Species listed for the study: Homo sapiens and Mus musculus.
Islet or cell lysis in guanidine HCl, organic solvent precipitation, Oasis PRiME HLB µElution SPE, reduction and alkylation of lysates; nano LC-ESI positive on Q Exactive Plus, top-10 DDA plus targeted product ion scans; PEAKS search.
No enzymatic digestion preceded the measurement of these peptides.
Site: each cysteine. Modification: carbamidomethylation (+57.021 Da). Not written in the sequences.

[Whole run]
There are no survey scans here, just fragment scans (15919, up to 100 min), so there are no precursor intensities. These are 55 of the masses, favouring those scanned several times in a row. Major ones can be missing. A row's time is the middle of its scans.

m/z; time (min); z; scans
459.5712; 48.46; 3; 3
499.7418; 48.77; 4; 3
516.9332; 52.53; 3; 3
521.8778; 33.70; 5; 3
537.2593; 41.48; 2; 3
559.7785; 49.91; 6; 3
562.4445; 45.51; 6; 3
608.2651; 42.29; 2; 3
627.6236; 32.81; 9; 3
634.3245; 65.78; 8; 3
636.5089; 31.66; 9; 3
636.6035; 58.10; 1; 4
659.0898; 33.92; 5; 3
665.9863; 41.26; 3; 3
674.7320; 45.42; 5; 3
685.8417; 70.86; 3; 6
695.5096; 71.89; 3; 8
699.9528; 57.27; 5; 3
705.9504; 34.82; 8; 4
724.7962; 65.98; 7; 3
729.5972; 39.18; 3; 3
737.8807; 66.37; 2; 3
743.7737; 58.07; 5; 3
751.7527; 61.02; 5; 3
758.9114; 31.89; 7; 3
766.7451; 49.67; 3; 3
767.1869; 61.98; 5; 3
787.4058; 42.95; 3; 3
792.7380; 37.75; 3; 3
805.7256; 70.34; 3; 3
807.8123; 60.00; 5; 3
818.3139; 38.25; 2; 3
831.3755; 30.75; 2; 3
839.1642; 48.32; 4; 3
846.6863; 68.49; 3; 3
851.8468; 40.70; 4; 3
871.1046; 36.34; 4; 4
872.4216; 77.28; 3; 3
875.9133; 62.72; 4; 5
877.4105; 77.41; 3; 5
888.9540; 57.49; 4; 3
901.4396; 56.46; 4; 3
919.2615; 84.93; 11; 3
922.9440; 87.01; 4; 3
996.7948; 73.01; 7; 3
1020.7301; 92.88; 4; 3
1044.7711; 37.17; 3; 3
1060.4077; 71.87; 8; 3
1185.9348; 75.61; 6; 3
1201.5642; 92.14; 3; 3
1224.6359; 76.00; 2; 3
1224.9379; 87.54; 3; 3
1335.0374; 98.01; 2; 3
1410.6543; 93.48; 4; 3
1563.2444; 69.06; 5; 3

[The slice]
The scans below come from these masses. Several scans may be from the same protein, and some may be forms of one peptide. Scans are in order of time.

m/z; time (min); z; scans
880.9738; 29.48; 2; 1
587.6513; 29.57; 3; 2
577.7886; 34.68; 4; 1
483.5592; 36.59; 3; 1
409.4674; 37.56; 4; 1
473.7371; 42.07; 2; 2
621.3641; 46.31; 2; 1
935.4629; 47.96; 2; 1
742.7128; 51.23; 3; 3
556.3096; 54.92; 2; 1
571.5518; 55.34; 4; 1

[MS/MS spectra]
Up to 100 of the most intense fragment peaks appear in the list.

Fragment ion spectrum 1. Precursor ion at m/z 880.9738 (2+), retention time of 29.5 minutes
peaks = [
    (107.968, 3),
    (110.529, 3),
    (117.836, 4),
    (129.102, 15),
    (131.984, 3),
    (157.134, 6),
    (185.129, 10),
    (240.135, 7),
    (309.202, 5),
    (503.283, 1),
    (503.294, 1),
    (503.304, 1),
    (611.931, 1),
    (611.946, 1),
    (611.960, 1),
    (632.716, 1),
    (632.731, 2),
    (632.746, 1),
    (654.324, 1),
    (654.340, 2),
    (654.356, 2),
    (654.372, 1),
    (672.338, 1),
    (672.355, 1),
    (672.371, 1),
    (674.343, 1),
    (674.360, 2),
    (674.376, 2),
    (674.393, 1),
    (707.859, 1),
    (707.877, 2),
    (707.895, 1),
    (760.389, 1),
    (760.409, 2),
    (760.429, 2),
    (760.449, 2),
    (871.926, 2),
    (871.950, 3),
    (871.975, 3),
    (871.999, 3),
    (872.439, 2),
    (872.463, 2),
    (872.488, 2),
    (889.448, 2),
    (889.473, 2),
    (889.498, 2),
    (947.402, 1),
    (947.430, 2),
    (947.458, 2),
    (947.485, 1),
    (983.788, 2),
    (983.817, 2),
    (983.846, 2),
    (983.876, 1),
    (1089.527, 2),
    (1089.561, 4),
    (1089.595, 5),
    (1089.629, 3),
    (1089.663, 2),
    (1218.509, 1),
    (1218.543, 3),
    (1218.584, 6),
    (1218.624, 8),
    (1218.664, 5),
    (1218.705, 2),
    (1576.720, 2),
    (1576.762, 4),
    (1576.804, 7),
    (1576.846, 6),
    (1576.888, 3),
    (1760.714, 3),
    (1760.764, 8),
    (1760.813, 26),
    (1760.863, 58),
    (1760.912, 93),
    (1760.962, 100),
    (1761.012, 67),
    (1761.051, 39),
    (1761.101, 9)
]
Best hit: AITEKETVEKERQSI - 0.90
From: Secretogranin-3 (Scg3, P47867, Mus musculus)
Interpreted peaks: 157.134 -> a2, 185.129 -> b2, 503.294 -> y4, 654.340 -> b6-H2O, 672.355 -> b6, 707.877 -> b12++, 760.429 -> y6, 871.975 -> prec-H2O++, 872.439 -> y7-NH3, 872.463 -> b8, 889.473 -> y7, 1089.595 -> y9, 1218.624 -> y10, 1576.804 -> y13

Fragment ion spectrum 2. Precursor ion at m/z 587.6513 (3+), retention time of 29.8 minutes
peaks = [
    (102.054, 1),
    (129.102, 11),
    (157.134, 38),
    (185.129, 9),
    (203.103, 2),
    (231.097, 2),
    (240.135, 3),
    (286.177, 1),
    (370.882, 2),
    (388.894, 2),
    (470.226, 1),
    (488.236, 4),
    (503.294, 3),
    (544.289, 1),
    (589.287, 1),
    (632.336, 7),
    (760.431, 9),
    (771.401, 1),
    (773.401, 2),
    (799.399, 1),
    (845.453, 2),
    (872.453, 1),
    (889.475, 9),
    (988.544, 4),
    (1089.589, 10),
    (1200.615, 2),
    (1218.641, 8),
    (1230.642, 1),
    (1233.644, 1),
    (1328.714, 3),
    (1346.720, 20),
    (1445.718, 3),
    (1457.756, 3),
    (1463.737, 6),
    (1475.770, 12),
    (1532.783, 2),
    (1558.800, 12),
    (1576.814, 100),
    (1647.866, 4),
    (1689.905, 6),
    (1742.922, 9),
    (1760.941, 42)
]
Same neutral mass as scan 1, in a different charge state and at about the same time. The peaks in common include scan 1's b2, y4, y6, y7, y9, y10 and y13.
Best hit: AITEKETVEKERQSI - 0.99
From: Secretogranin-3 (Scg3, P47867, Mus musculus)
Interpreted peaks: 102.054 -> immonium E, 157.134 -> a2, 185.129 -> b2, 203.103 -> int. TE-CO, 231.097 -> int. TE, 286.177 -> b3, 488.236 -> int. TEKE, 503.294 -> y4, 632.336 -> y5, 760.431 -> y6, 773.401 -> b7, 845.453 -> y14++, 872.453 -> y7-NH3, 889.475 -> y7, 988.544 -> y8, 1089.589 -> y9, 1200.615 -> y10-H2O, 1218.641 -> y10, 1328.714 -> y11-H2O, 1346.720 -> y11, 1457.756 -> y12-H2O, 1475.770 -> y12, 1558.800 -> y13-H2O, 1576.814 -> y13, 1689.905 -> y14, 1760.941 -> prec

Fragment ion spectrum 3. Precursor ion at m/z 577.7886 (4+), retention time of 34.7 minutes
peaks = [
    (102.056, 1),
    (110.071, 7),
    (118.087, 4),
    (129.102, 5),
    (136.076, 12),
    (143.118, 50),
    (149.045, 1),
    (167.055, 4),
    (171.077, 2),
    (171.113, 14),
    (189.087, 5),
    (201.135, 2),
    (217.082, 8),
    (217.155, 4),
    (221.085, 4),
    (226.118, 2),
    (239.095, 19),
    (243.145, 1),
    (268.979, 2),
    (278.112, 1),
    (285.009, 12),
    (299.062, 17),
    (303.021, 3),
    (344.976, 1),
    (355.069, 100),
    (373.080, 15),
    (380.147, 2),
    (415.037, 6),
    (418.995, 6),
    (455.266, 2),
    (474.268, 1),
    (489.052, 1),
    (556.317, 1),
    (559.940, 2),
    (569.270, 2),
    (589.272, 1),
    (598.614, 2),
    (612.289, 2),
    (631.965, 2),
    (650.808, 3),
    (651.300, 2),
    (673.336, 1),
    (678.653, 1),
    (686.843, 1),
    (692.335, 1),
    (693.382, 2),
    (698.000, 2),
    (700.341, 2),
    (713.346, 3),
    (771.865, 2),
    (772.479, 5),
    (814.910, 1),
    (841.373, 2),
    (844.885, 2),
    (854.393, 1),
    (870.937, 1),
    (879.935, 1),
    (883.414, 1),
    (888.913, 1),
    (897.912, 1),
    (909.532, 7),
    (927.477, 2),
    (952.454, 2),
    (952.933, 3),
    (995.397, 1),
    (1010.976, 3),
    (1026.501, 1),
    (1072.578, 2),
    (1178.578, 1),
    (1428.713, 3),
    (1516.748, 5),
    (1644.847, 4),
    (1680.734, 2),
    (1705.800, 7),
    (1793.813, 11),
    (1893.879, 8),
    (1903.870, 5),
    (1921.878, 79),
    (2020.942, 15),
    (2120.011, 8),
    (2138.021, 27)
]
Best hit: AVSEYNKGSNDAYHSRAIQVV - 0.99
From: Cystatin-C (Cst3, P21460, Mus musculus)
Interpreted peaks: 102.056 -> immonium E, 110.071 -> immonium H, 118.087 -> y1, 136.076 -> immonium Y, 143.118 -> a2, 171.113 -> b2, 217.155 -> y2, 380.147 -> int. SEY, 455.266 -> y8++, 686.843 -> y12++, 698.000 -> b19+++, 713.346 -> y19+++, 870.937 -> y16-H2O++, 909.532 -> y8, 1072.578 -> y9, 1516.748 -> y14, 1644.847 -> y15, 2120.011 -> y19-H2O, 2138.021 -> y19

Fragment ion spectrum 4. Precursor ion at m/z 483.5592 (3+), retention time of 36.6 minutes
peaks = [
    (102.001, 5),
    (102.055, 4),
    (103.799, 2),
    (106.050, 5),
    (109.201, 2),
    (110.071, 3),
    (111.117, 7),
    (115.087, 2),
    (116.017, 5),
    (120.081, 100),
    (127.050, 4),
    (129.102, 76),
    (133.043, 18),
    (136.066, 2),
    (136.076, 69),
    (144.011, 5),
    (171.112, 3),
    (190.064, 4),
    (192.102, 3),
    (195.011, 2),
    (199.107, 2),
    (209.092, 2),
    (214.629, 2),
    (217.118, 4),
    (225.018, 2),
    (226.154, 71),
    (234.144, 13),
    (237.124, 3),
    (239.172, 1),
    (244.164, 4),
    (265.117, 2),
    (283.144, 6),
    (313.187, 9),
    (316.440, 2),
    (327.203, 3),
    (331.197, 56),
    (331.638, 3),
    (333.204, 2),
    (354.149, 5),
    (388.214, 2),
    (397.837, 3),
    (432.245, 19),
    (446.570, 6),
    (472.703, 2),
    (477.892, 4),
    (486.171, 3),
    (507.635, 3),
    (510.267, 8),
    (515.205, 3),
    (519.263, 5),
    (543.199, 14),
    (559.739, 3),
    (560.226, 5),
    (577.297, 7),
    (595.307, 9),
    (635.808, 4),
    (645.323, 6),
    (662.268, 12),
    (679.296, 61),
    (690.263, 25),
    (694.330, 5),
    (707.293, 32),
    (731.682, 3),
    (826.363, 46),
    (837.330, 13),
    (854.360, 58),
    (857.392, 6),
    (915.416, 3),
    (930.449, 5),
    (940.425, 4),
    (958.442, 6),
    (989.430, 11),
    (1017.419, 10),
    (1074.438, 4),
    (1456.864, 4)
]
Best hit: CGERGFFYTPKS - 0.99
From: Insulin-1 (Ins1, P01325, Mus musculus)
Interpreted peaks: 102.055 -> immonium E, 106.050 -> y1, 120.081 -> immonium F, 133.043 -> a1, 136.076 -> immonium Y, 171.112 -> int. TP-CO, 190.064 -> a2, 199.107 -> int. TP, 217.118 -> y2-NH3, 226.154 -> int. PK, 234.144 -> y2, 237.124 -> int. YT-CO, 265.117 -> int. YT, 313.187 -> y3-H2O, 327.203 -> int. TPK, 331.197 -> y3, 354.149 -> b6++, 432.245 -> y4, 486.171 -> b4-NH3, 543.199 -> b5-NH3, 559.739 -> b9++, 560.226 -> b5, 577.297 -> y5-H2O, 595.307 -> y5, 635.808 -> y11-H2O++, 679.296 -> a6, 690.263 -> b6-NH3, 707.293 -> b6, 826.363 -> a7, 837.330 -> b7-NH3, 854.360 -> b7, 989.430 -> a8, 1017.419 -> b8

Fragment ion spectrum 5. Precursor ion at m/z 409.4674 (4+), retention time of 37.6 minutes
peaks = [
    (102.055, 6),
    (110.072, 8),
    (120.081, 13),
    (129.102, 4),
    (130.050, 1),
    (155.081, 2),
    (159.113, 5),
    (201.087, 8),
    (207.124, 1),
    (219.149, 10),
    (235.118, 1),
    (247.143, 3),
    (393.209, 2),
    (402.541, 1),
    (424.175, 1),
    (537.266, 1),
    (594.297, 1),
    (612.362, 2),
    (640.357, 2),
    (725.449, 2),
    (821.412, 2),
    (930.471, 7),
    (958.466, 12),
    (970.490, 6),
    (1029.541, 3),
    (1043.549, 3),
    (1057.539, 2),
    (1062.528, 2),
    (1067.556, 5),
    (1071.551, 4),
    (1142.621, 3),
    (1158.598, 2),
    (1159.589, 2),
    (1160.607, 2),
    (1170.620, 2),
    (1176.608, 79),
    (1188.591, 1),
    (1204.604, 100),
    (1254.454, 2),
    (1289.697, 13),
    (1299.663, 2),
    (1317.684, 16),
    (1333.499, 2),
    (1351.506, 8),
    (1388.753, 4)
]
Best hit: FVKQHLCGPHLVEA - 0.90
From: Insulin-1 (Ins1, P01325, Mus musculus)
Interpreted peaks: 102.055 -> immonium E, 110.072 -> immonium H, 120.081 -> immonium F, 155.081 -> int. GP, 201.087 -> y2-H2O, 207.124 -> int. PH-CO, 219.149 -> a2, 235.118 -> int. PH, 247.143 -> b2, 594.297 -> b10-NH3++, 612.362 -> a5, 640.357 -> b5, 970.490 -> b8, 1176.608 -> a10, 1204.604 -> b10, 1289.697 -> a11, 1299.663 -> b11-H2O, 1317.684 -> b11

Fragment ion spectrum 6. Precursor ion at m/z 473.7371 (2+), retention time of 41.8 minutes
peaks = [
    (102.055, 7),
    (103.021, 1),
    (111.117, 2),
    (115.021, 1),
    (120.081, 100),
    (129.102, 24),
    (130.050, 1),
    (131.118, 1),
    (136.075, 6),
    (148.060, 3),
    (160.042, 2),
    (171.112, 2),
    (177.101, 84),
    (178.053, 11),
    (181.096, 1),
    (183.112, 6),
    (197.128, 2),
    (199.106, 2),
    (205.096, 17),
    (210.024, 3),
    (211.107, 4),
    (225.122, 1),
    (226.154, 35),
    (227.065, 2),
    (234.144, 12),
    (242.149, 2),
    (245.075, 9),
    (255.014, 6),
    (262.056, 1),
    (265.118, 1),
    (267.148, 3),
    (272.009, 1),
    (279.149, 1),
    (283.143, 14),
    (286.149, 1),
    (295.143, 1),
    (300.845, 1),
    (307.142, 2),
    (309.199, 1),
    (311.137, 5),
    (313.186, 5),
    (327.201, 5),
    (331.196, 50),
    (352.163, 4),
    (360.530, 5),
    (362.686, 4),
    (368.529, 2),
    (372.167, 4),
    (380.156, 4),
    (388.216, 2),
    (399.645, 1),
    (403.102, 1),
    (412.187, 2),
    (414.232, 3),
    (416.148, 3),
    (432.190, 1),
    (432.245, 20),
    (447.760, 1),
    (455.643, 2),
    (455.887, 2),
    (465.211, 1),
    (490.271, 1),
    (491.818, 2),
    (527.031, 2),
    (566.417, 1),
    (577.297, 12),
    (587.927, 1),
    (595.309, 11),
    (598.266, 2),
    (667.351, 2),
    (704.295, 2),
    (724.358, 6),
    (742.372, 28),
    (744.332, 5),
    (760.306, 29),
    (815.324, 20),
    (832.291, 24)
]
Compared with scan 4, this peptide measures about 502.20 Da lighter. The peaks in common include scan 4's y2, y3, y4 and y5. Shifted by that mass: that scan's b6 to 205.096 (b2 here), b7 to 352.163 (b3 here).
Best hit: GFFYTPKS - 0.90
From: Insulin-1 (Ins1, P01325, Mus musculus)
Interpreted peaks: 120.081 -> immonium F, 136.075 -> immonium Y, 171.112 -> int. TP-CO, 177.101 -> a2, 181.096 -> int. TP-H2O, 199.106 -> int. TP, 205.096 -> b2, 226.154 -> int. PK, 234.144 -> y2, 265.118 -> int. YT, 267.148 -> int. FF-CO, 283.143 -> int. FY-CO, 295.143 -> int. FF, 311.137 -> int. FY, 313.186 -> y3-H2O, 327.201 -> int. TPK, 331.196 -> y3, 352.163 -> b3, 362.686 -> y6-H2O++, 412.187 -> int. FYT, 414.232 -> y4-H2O, 432.245 -> y4, 577.297 -> y5-H2O, 595.309 -> y5, 598.266 -> b5-H2O, 724.358 -> y6-H2O, 742.372 -> y6

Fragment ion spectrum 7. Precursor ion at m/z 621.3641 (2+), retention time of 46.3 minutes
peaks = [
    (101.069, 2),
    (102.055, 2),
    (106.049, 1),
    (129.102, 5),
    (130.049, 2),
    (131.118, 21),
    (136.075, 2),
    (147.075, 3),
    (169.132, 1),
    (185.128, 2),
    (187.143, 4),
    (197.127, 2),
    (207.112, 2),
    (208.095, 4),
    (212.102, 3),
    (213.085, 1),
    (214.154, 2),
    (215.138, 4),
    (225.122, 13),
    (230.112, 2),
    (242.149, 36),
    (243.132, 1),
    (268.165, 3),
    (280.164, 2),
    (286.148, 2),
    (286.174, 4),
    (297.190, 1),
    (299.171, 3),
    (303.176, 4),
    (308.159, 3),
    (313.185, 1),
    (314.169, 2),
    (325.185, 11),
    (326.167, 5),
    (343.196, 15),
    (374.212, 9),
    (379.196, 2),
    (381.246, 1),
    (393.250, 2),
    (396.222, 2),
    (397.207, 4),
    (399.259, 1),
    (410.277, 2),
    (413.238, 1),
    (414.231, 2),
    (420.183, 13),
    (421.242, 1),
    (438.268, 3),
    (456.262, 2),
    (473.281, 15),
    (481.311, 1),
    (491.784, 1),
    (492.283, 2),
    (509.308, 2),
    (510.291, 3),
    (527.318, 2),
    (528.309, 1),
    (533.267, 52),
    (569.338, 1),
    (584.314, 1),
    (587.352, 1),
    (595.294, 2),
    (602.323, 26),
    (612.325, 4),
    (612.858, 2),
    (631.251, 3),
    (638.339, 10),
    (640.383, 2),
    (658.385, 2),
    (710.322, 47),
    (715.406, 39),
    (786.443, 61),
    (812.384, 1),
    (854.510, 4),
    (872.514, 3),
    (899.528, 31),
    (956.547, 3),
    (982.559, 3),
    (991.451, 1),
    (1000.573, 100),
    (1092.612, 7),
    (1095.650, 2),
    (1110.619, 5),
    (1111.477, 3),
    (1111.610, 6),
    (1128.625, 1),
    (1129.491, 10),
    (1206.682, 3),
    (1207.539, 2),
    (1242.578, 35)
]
Best hit: LQTLALEVARQ - 0.99
From: Insulin-1 (Ins1, P01325, Mus musculus)
Interpreted peaks: 101.069 -> immonium Q, 102.055 -> immonium E, 130.049 -> y1-NH3, 147.075 -> y1, 185.128 -> int. LA, 187.143 -> int. TL-CO, 197.127 -> int. TL-H2O, 212.102 -> int. QT-H2O, 214.154 -> a2, 215.138 -> int. TL, 225.122 -> b2-NH3, 230.112 -> int. QT, 242.149 -> b2, 243.132 -> int. LE, 268.165 -> int. TLA-H2O, 286.148 -> y2-NH3, 286.174 -> int. TLA, 303.176 -> y2, 314.169 -> int. ALE, 325.185 -> b3-H2O, 326.167 -> b3-NH3, 343.196 -> b3, 374.212 -> y3, 399.259 -> int. TLAL, 413.238 -> int. ALEV, 414.231 -> int. QTLA, 438.268 -> b4-H2O, 473.281 -> y4, 491.784 -> y9-H2O++, 509.308 -> b5-H2O, 510.291 -> b5-NH3, 527.318 -> b5, 584.314 -> y5-H2O, 602.323 -> y5, 715.406 -> y6, 786.443 -> y7, 899.528 -> y8, 982.559 -> y9-H2O, 1000.573 -> y9, 1095.650 -> b10, 1110.619 -> y10-H2O, 1111.610 -> y10-NH3, 1128.625 -> y10

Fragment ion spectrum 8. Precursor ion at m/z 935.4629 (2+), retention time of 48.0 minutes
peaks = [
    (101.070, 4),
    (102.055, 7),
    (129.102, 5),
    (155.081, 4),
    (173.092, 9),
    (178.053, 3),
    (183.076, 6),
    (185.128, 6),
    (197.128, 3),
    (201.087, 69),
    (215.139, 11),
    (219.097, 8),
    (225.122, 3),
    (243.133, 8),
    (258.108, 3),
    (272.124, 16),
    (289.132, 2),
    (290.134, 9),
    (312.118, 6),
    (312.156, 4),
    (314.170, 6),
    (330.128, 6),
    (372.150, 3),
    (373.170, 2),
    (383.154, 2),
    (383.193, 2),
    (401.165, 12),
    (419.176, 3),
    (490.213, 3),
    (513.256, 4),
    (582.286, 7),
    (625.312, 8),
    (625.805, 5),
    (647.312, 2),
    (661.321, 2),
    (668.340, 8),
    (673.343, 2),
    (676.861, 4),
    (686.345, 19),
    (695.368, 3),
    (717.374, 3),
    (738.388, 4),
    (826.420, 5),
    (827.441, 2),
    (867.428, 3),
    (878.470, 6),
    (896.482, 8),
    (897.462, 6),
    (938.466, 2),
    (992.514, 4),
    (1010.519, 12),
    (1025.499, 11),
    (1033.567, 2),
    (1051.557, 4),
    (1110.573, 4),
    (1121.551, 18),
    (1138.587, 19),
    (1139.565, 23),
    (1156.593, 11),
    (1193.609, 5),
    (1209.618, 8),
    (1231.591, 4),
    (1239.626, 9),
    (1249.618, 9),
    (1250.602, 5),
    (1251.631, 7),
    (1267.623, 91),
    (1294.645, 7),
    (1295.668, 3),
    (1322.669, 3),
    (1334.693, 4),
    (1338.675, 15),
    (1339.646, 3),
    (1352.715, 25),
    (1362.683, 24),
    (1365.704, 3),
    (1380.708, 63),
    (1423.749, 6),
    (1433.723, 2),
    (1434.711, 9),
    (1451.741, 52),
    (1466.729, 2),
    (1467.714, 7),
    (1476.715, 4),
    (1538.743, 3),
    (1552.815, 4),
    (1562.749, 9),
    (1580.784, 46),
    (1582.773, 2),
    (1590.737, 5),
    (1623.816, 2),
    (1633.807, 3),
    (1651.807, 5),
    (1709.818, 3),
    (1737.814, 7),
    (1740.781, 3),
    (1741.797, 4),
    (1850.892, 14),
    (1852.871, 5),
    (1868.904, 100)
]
Best hit: ELSAERPLNEQIAEAEA - 0.99
From: Secretogranin-3 (Scg3, P47867, Mus musculus)
Interpreted peaks: 101.070 -> immonium Q, 102.055 -> a1, 185.128 -> int. IA, 201.087 -> y2-H2O, 215.139 -> a2, 219.097 -> y2, 225.122 -> b2-H2O, 243.133 -> b2, 258.108 -> int. EQ, 272.124 -> y3-H2O, 290.134 -> y3, 312.118 -> int. EAE-H2O, 312.156 -> b3-H2O, 314.170 -> int. IAE, 330.128 -> int. EAE, 372.150 -> int. NEQ, 383.193 -> b4-H2O, 401.165 -> y4-H2O, 419.176 -> y4, 490.213 -> y5, 582.286 -> int. PLNEQ, 625.312 -> b11-H2O++, 625.805 -> b11-NH3++, 668.340 -> b6-H2O, 686.345 -> b6, 695.368 -> int. PLNEQI, 717.374 -> b13-H2O++, 826.420 -> b15++, 878.470 -> b8-H2O, 896.482 -> b8, 992.514 -> b9-H2O, 1010.519 -> b9, 1121.551 -> b10-H2O, 1139.565 -> b10, 1239.626 -> a11, 1249.618 -> b11-H2O, 1250.602 -> b11-NH3, 1267.623 -> b11, 1322.669 -> y12-H2O, 1352.715 -> a12, 1380.708 -> b12, 1423.749 -> a13, 1433.723 -> b13-H2O, 1434.711 -> b13-NH3, 1451.741 -> b13, 1580.784 -> b14, 1633.807 -> b15-H2O
Likely interfering peptide: KCNTATCATQRLANFL, charge 2, m/z 934.96; its peaks: 289.132 -> b2, 1193.609 -> y10, 1294.645 -> y11, 1466.729 -> y13, 1590.737 -> b14, 1737.814 -> b15

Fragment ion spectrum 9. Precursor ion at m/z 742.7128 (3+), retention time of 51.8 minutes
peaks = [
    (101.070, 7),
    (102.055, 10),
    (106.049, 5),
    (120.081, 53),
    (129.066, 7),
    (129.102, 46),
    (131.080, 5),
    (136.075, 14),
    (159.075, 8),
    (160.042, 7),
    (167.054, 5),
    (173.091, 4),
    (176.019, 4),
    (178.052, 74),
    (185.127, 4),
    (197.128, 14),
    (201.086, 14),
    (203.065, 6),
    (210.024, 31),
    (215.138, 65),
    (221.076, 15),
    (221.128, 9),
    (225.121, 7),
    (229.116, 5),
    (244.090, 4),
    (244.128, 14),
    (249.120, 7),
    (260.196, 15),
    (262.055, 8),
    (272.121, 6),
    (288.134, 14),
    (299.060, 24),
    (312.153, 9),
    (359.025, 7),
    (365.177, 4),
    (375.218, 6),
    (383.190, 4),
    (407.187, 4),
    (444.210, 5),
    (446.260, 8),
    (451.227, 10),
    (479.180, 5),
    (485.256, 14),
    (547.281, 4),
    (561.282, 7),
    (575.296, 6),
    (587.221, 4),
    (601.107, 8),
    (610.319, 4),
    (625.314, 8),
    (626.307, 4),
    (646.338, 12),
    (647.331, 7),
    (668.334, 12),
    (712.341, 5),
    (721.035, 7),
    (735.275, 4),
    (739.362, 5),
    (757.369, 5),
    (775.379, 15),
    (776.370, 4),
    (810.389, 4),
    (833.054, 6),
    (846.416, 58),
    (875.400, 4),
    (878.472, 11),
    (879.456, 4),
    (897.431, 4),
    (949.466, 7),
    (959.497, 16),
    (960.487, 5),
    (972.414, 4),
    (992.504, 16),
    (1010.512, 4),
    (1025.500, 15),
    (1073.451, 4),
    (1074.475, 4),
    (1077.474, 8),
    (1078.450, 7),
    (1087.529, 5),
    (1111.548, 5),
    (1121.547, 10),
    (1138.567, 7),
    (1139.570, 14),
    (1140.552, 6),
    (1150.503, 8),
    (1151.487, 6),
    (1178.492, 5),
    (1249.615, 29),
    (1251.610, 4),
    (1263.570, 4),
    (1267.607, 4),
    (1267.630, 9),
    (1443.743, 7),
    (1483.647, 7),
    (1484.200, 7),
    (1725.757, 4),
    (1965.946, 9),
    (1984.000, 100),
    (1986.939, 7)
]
Relative to scan 8, the neutral mass is about 356.21 Da heavier. Recurring here: that scan's b9, b10 and b11. Shifted by that mass: that scan's y2 to 575.296 (y5 here), y3 to 646.338 (y6 here), y4 to 775.379 (y7 here), y5 to 846.416 (y8 here).
Best hit: ELSAERPLNEQIAEAEADKI - 0.99
From: Secretogranin-3 (Scg3, P47867, Mus musculus)
Interpreted peaks: 101.070 -> immonium Q, 102.055 -> a1, 131.080 -> int. SA-CO, 159.075 -> int. SA, 173.091 -> int. AE-CO, 185.127 -> int. IA, 201.086 -> int. AE, 215.138 -> a2, 225.121 -> b2-H2O, 244.090 -> int. NE, 244.128 -> int. DK, 260.196 -> y2, 272.121 -> int. AEA, 312.153 -> b3-H2O, 375.218 -> y3, 383.190 -> b4-H2O, 444.210 -> int. EADK, 446.260 -> y4, 561.282 -> b10-H2O++, 575.296 -> y5, 625.314 -> b11-H2O++, 646.338 -> y6, 668.334 -> b6-H2O, 757.369 -> y7-H2O, 775.379 -> y7, 846.416 -> y8, 878.472 -> b8-H2O, 879.456 -> b8-NH3, 959.497 -> y9, 992.504 -> y18++, 1010.512 -> b9, 1121.547 -> b10-H2O, 1139.570 -> b10, 1249.615 -> b11-H2O, 1267.630 -> b11, 1443.743 -> y13, 1984.000 -> y18

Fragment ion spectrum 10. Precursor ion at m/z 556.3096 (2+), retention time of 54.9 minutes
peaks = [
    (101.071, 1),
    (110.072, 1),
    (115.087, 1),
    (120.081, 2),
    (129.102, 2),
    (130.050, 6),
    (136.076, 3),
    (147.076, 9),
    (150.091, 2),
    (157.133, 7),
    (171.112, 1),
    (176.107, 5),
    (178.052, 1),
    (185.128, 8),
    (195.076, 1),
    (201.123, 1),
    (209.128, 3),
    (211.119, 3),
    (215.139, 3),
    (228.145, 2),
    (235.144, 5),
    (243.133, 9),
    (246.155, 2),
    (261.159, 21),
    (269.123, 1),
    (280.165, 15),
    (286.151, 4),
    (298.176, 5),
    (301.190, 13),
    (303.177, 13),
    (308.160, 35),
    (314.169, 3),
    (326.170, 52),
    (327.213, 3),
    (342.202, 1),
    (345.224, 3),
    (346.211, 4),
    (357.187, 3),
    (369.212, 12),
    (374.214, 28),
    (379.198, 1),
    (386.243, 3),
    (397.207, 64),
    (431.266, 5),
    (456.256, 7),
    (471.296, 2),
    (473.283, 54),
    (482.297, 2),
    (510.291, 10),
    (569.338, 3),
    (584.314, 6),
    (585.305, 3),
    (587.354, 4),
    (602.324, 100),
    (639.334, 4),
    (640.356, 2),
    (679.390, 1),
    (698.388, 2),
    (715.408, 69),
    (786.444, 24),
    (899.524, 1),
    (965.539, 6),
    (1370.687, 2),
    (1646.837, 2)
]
Compared with scan 7, the neutral mass is about 130.11 Da lighter. Recurring here: scan 7's y1, y2, y3, y4, y5, y6, y7 and y8. Shifted by that mass: scan 7's b5 to 397.207 (b4 here), b10 to 965.539 (b9 here).
Best hit: [Gln->pyro-Glu]-QTLALEVARQ - 0.99
From: Insulin-1 (Ins1, P01325, Mus musculus)
Interpreted peaks: 101.071 -> immonium Q, 130.050 -> y1-NH3, 147.076 -> y1, 157.133 -> int. LA-CO, 171.112 -> int. VA, 185.128 -> int. LA, 195.076 -> b2-H2O, 215.139 -> int. TL, 228.145 -> int. AR, 243.133 -> int. LE, 286.151 -> y2-NH3, 298.176 -> a3, 303.177 -> y2, 308.160 -> b3-H2O, 314.169 -> int. ALE, 326.170 -> b3, 327.213 -> int. VAR, 342.202 -> int. LEV, 357.187 -> y3-NH3, 369.212 -> a4, 374.214 -> y3, 379.198 -> b4-H2O, 397.207 -> b4, 456.256 -> y4-NH3, 473.283 -> y4, 482.297 -> a5, 510.291 -> b5, 584.314 -> y5-H2O, 602.324 -> y5, 639.334 -> b6, 698.388 -> y6-NH3, 715.408 -> y6, 786.444 -> y7, 899.524 -> y8, 965.539 -> b9

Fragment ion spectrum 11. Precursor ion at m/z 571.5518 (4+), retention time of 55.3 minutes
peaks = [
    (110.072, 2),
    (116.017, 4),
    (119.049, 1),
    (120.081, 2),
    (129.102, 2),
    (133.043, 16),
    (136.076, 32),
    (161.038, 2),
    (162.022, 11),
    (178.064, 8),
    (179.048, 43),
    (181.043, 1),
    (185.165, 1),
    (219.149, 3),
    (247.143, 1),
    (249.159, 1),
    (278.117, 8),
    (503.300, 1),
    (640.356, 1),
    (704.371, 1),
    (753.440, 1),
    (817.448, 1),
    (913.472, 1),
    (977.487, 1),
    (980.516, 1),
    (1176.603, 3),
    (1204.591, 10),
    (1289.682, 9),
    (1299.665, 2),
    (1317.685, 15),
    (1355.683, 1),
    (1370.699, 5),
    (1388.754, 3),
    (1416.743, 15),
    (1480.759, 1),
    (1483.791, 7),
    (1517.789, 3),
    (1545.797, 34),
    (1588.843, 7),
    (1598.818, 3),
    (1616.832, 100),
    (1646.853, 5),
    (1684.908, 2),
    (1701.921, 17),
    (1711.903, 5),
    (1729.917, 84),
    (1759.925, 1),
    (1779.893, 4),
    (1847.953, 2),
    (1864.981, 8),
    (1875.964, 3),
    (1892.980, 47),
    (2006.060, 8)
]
Compared with scan 5, this peptide measures about 648.34 Da heavier. The peaks in common include that scan's b2, b5, b10 and b11.
Best hit: FVKQHLCGPHLVEALYLVC - 0.99
From: Insulin-1 (Ins1, P01325, Mus musculus)
Interpreted peaks: 110.072 -> immonium H, 120.081 -> immonium F, 133.043 -> immonium C(cam), 136.076 -> immonium Y, 161.038 -> y1-H2O, 179.048 -> y1, 219.149 -> a2, 247.143 -> b2, 278.117 -> y2, 503.300 -> b4, 640.356 -> b5, 753.440 -> b6, 913.472 -> b7, 1176.603 -> a10, 1204.591 -> b10, 1289.682 -> a11, 1299.665 -> b11-H2O, 1317.685 -> b11, 1370.699 -> y12, 1388.754 -> a12, 1416.743 -> b12, 1545.797 -> b13, 1588.843 -> a14, 1598.818 -> b14-H2O, 1616.832 -> b14, 1701.921 -> a15, 1711.903 -> b15-H2O, 1729.917 -> b15, 1864.981 -> a16, 1875.964 -> b16-NH3, 1892.980 -> b16, 2006.060 -> b17

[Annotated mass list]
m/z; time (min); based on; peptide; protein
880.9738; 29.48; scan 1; AITEKETVEKERQSI; Scg3
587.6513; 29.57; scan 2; AITEKETVEKERQSI; Scg3
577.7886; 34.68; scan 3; AVSEYNKGSNDAYHSRAIQVV; Cst3
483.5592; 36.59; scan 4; CGERGFFYTPKS; Ins1
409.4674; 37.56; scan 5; FVKQHLCGPHLVEA; Ins1
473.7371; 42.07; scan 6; GFFYTPKS; Ins1
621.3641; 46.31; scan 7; LQTLALEVARQ; Ins1
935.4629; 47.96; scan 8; ELSAERPLNEQIAEAEA; Scg3
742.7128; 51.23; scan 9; ELSAERPLNEQIAEAEADKI; Scg3
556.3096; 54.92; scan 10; [Gln->pyro-Glu]-QTLALEVARQ; Ins1
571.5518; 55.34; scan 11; FVKQHLCGPHLVEALYLVC; Ins1

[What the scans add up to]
- Scans 1, 2, 8 and 9: 3 peptides of Secretogranin-3 (Scg3, P47867, Mus musculus). These scans cover residues 38-57 and 83-97 of its 471 residues.
- Scans 4, 5, 6, 7, 10 and 11: 6 peptides of Insulin-1 (Ins1, P01325, Mus musculus). These scans cover residues 25-54 and 75-85 of its 108 residues.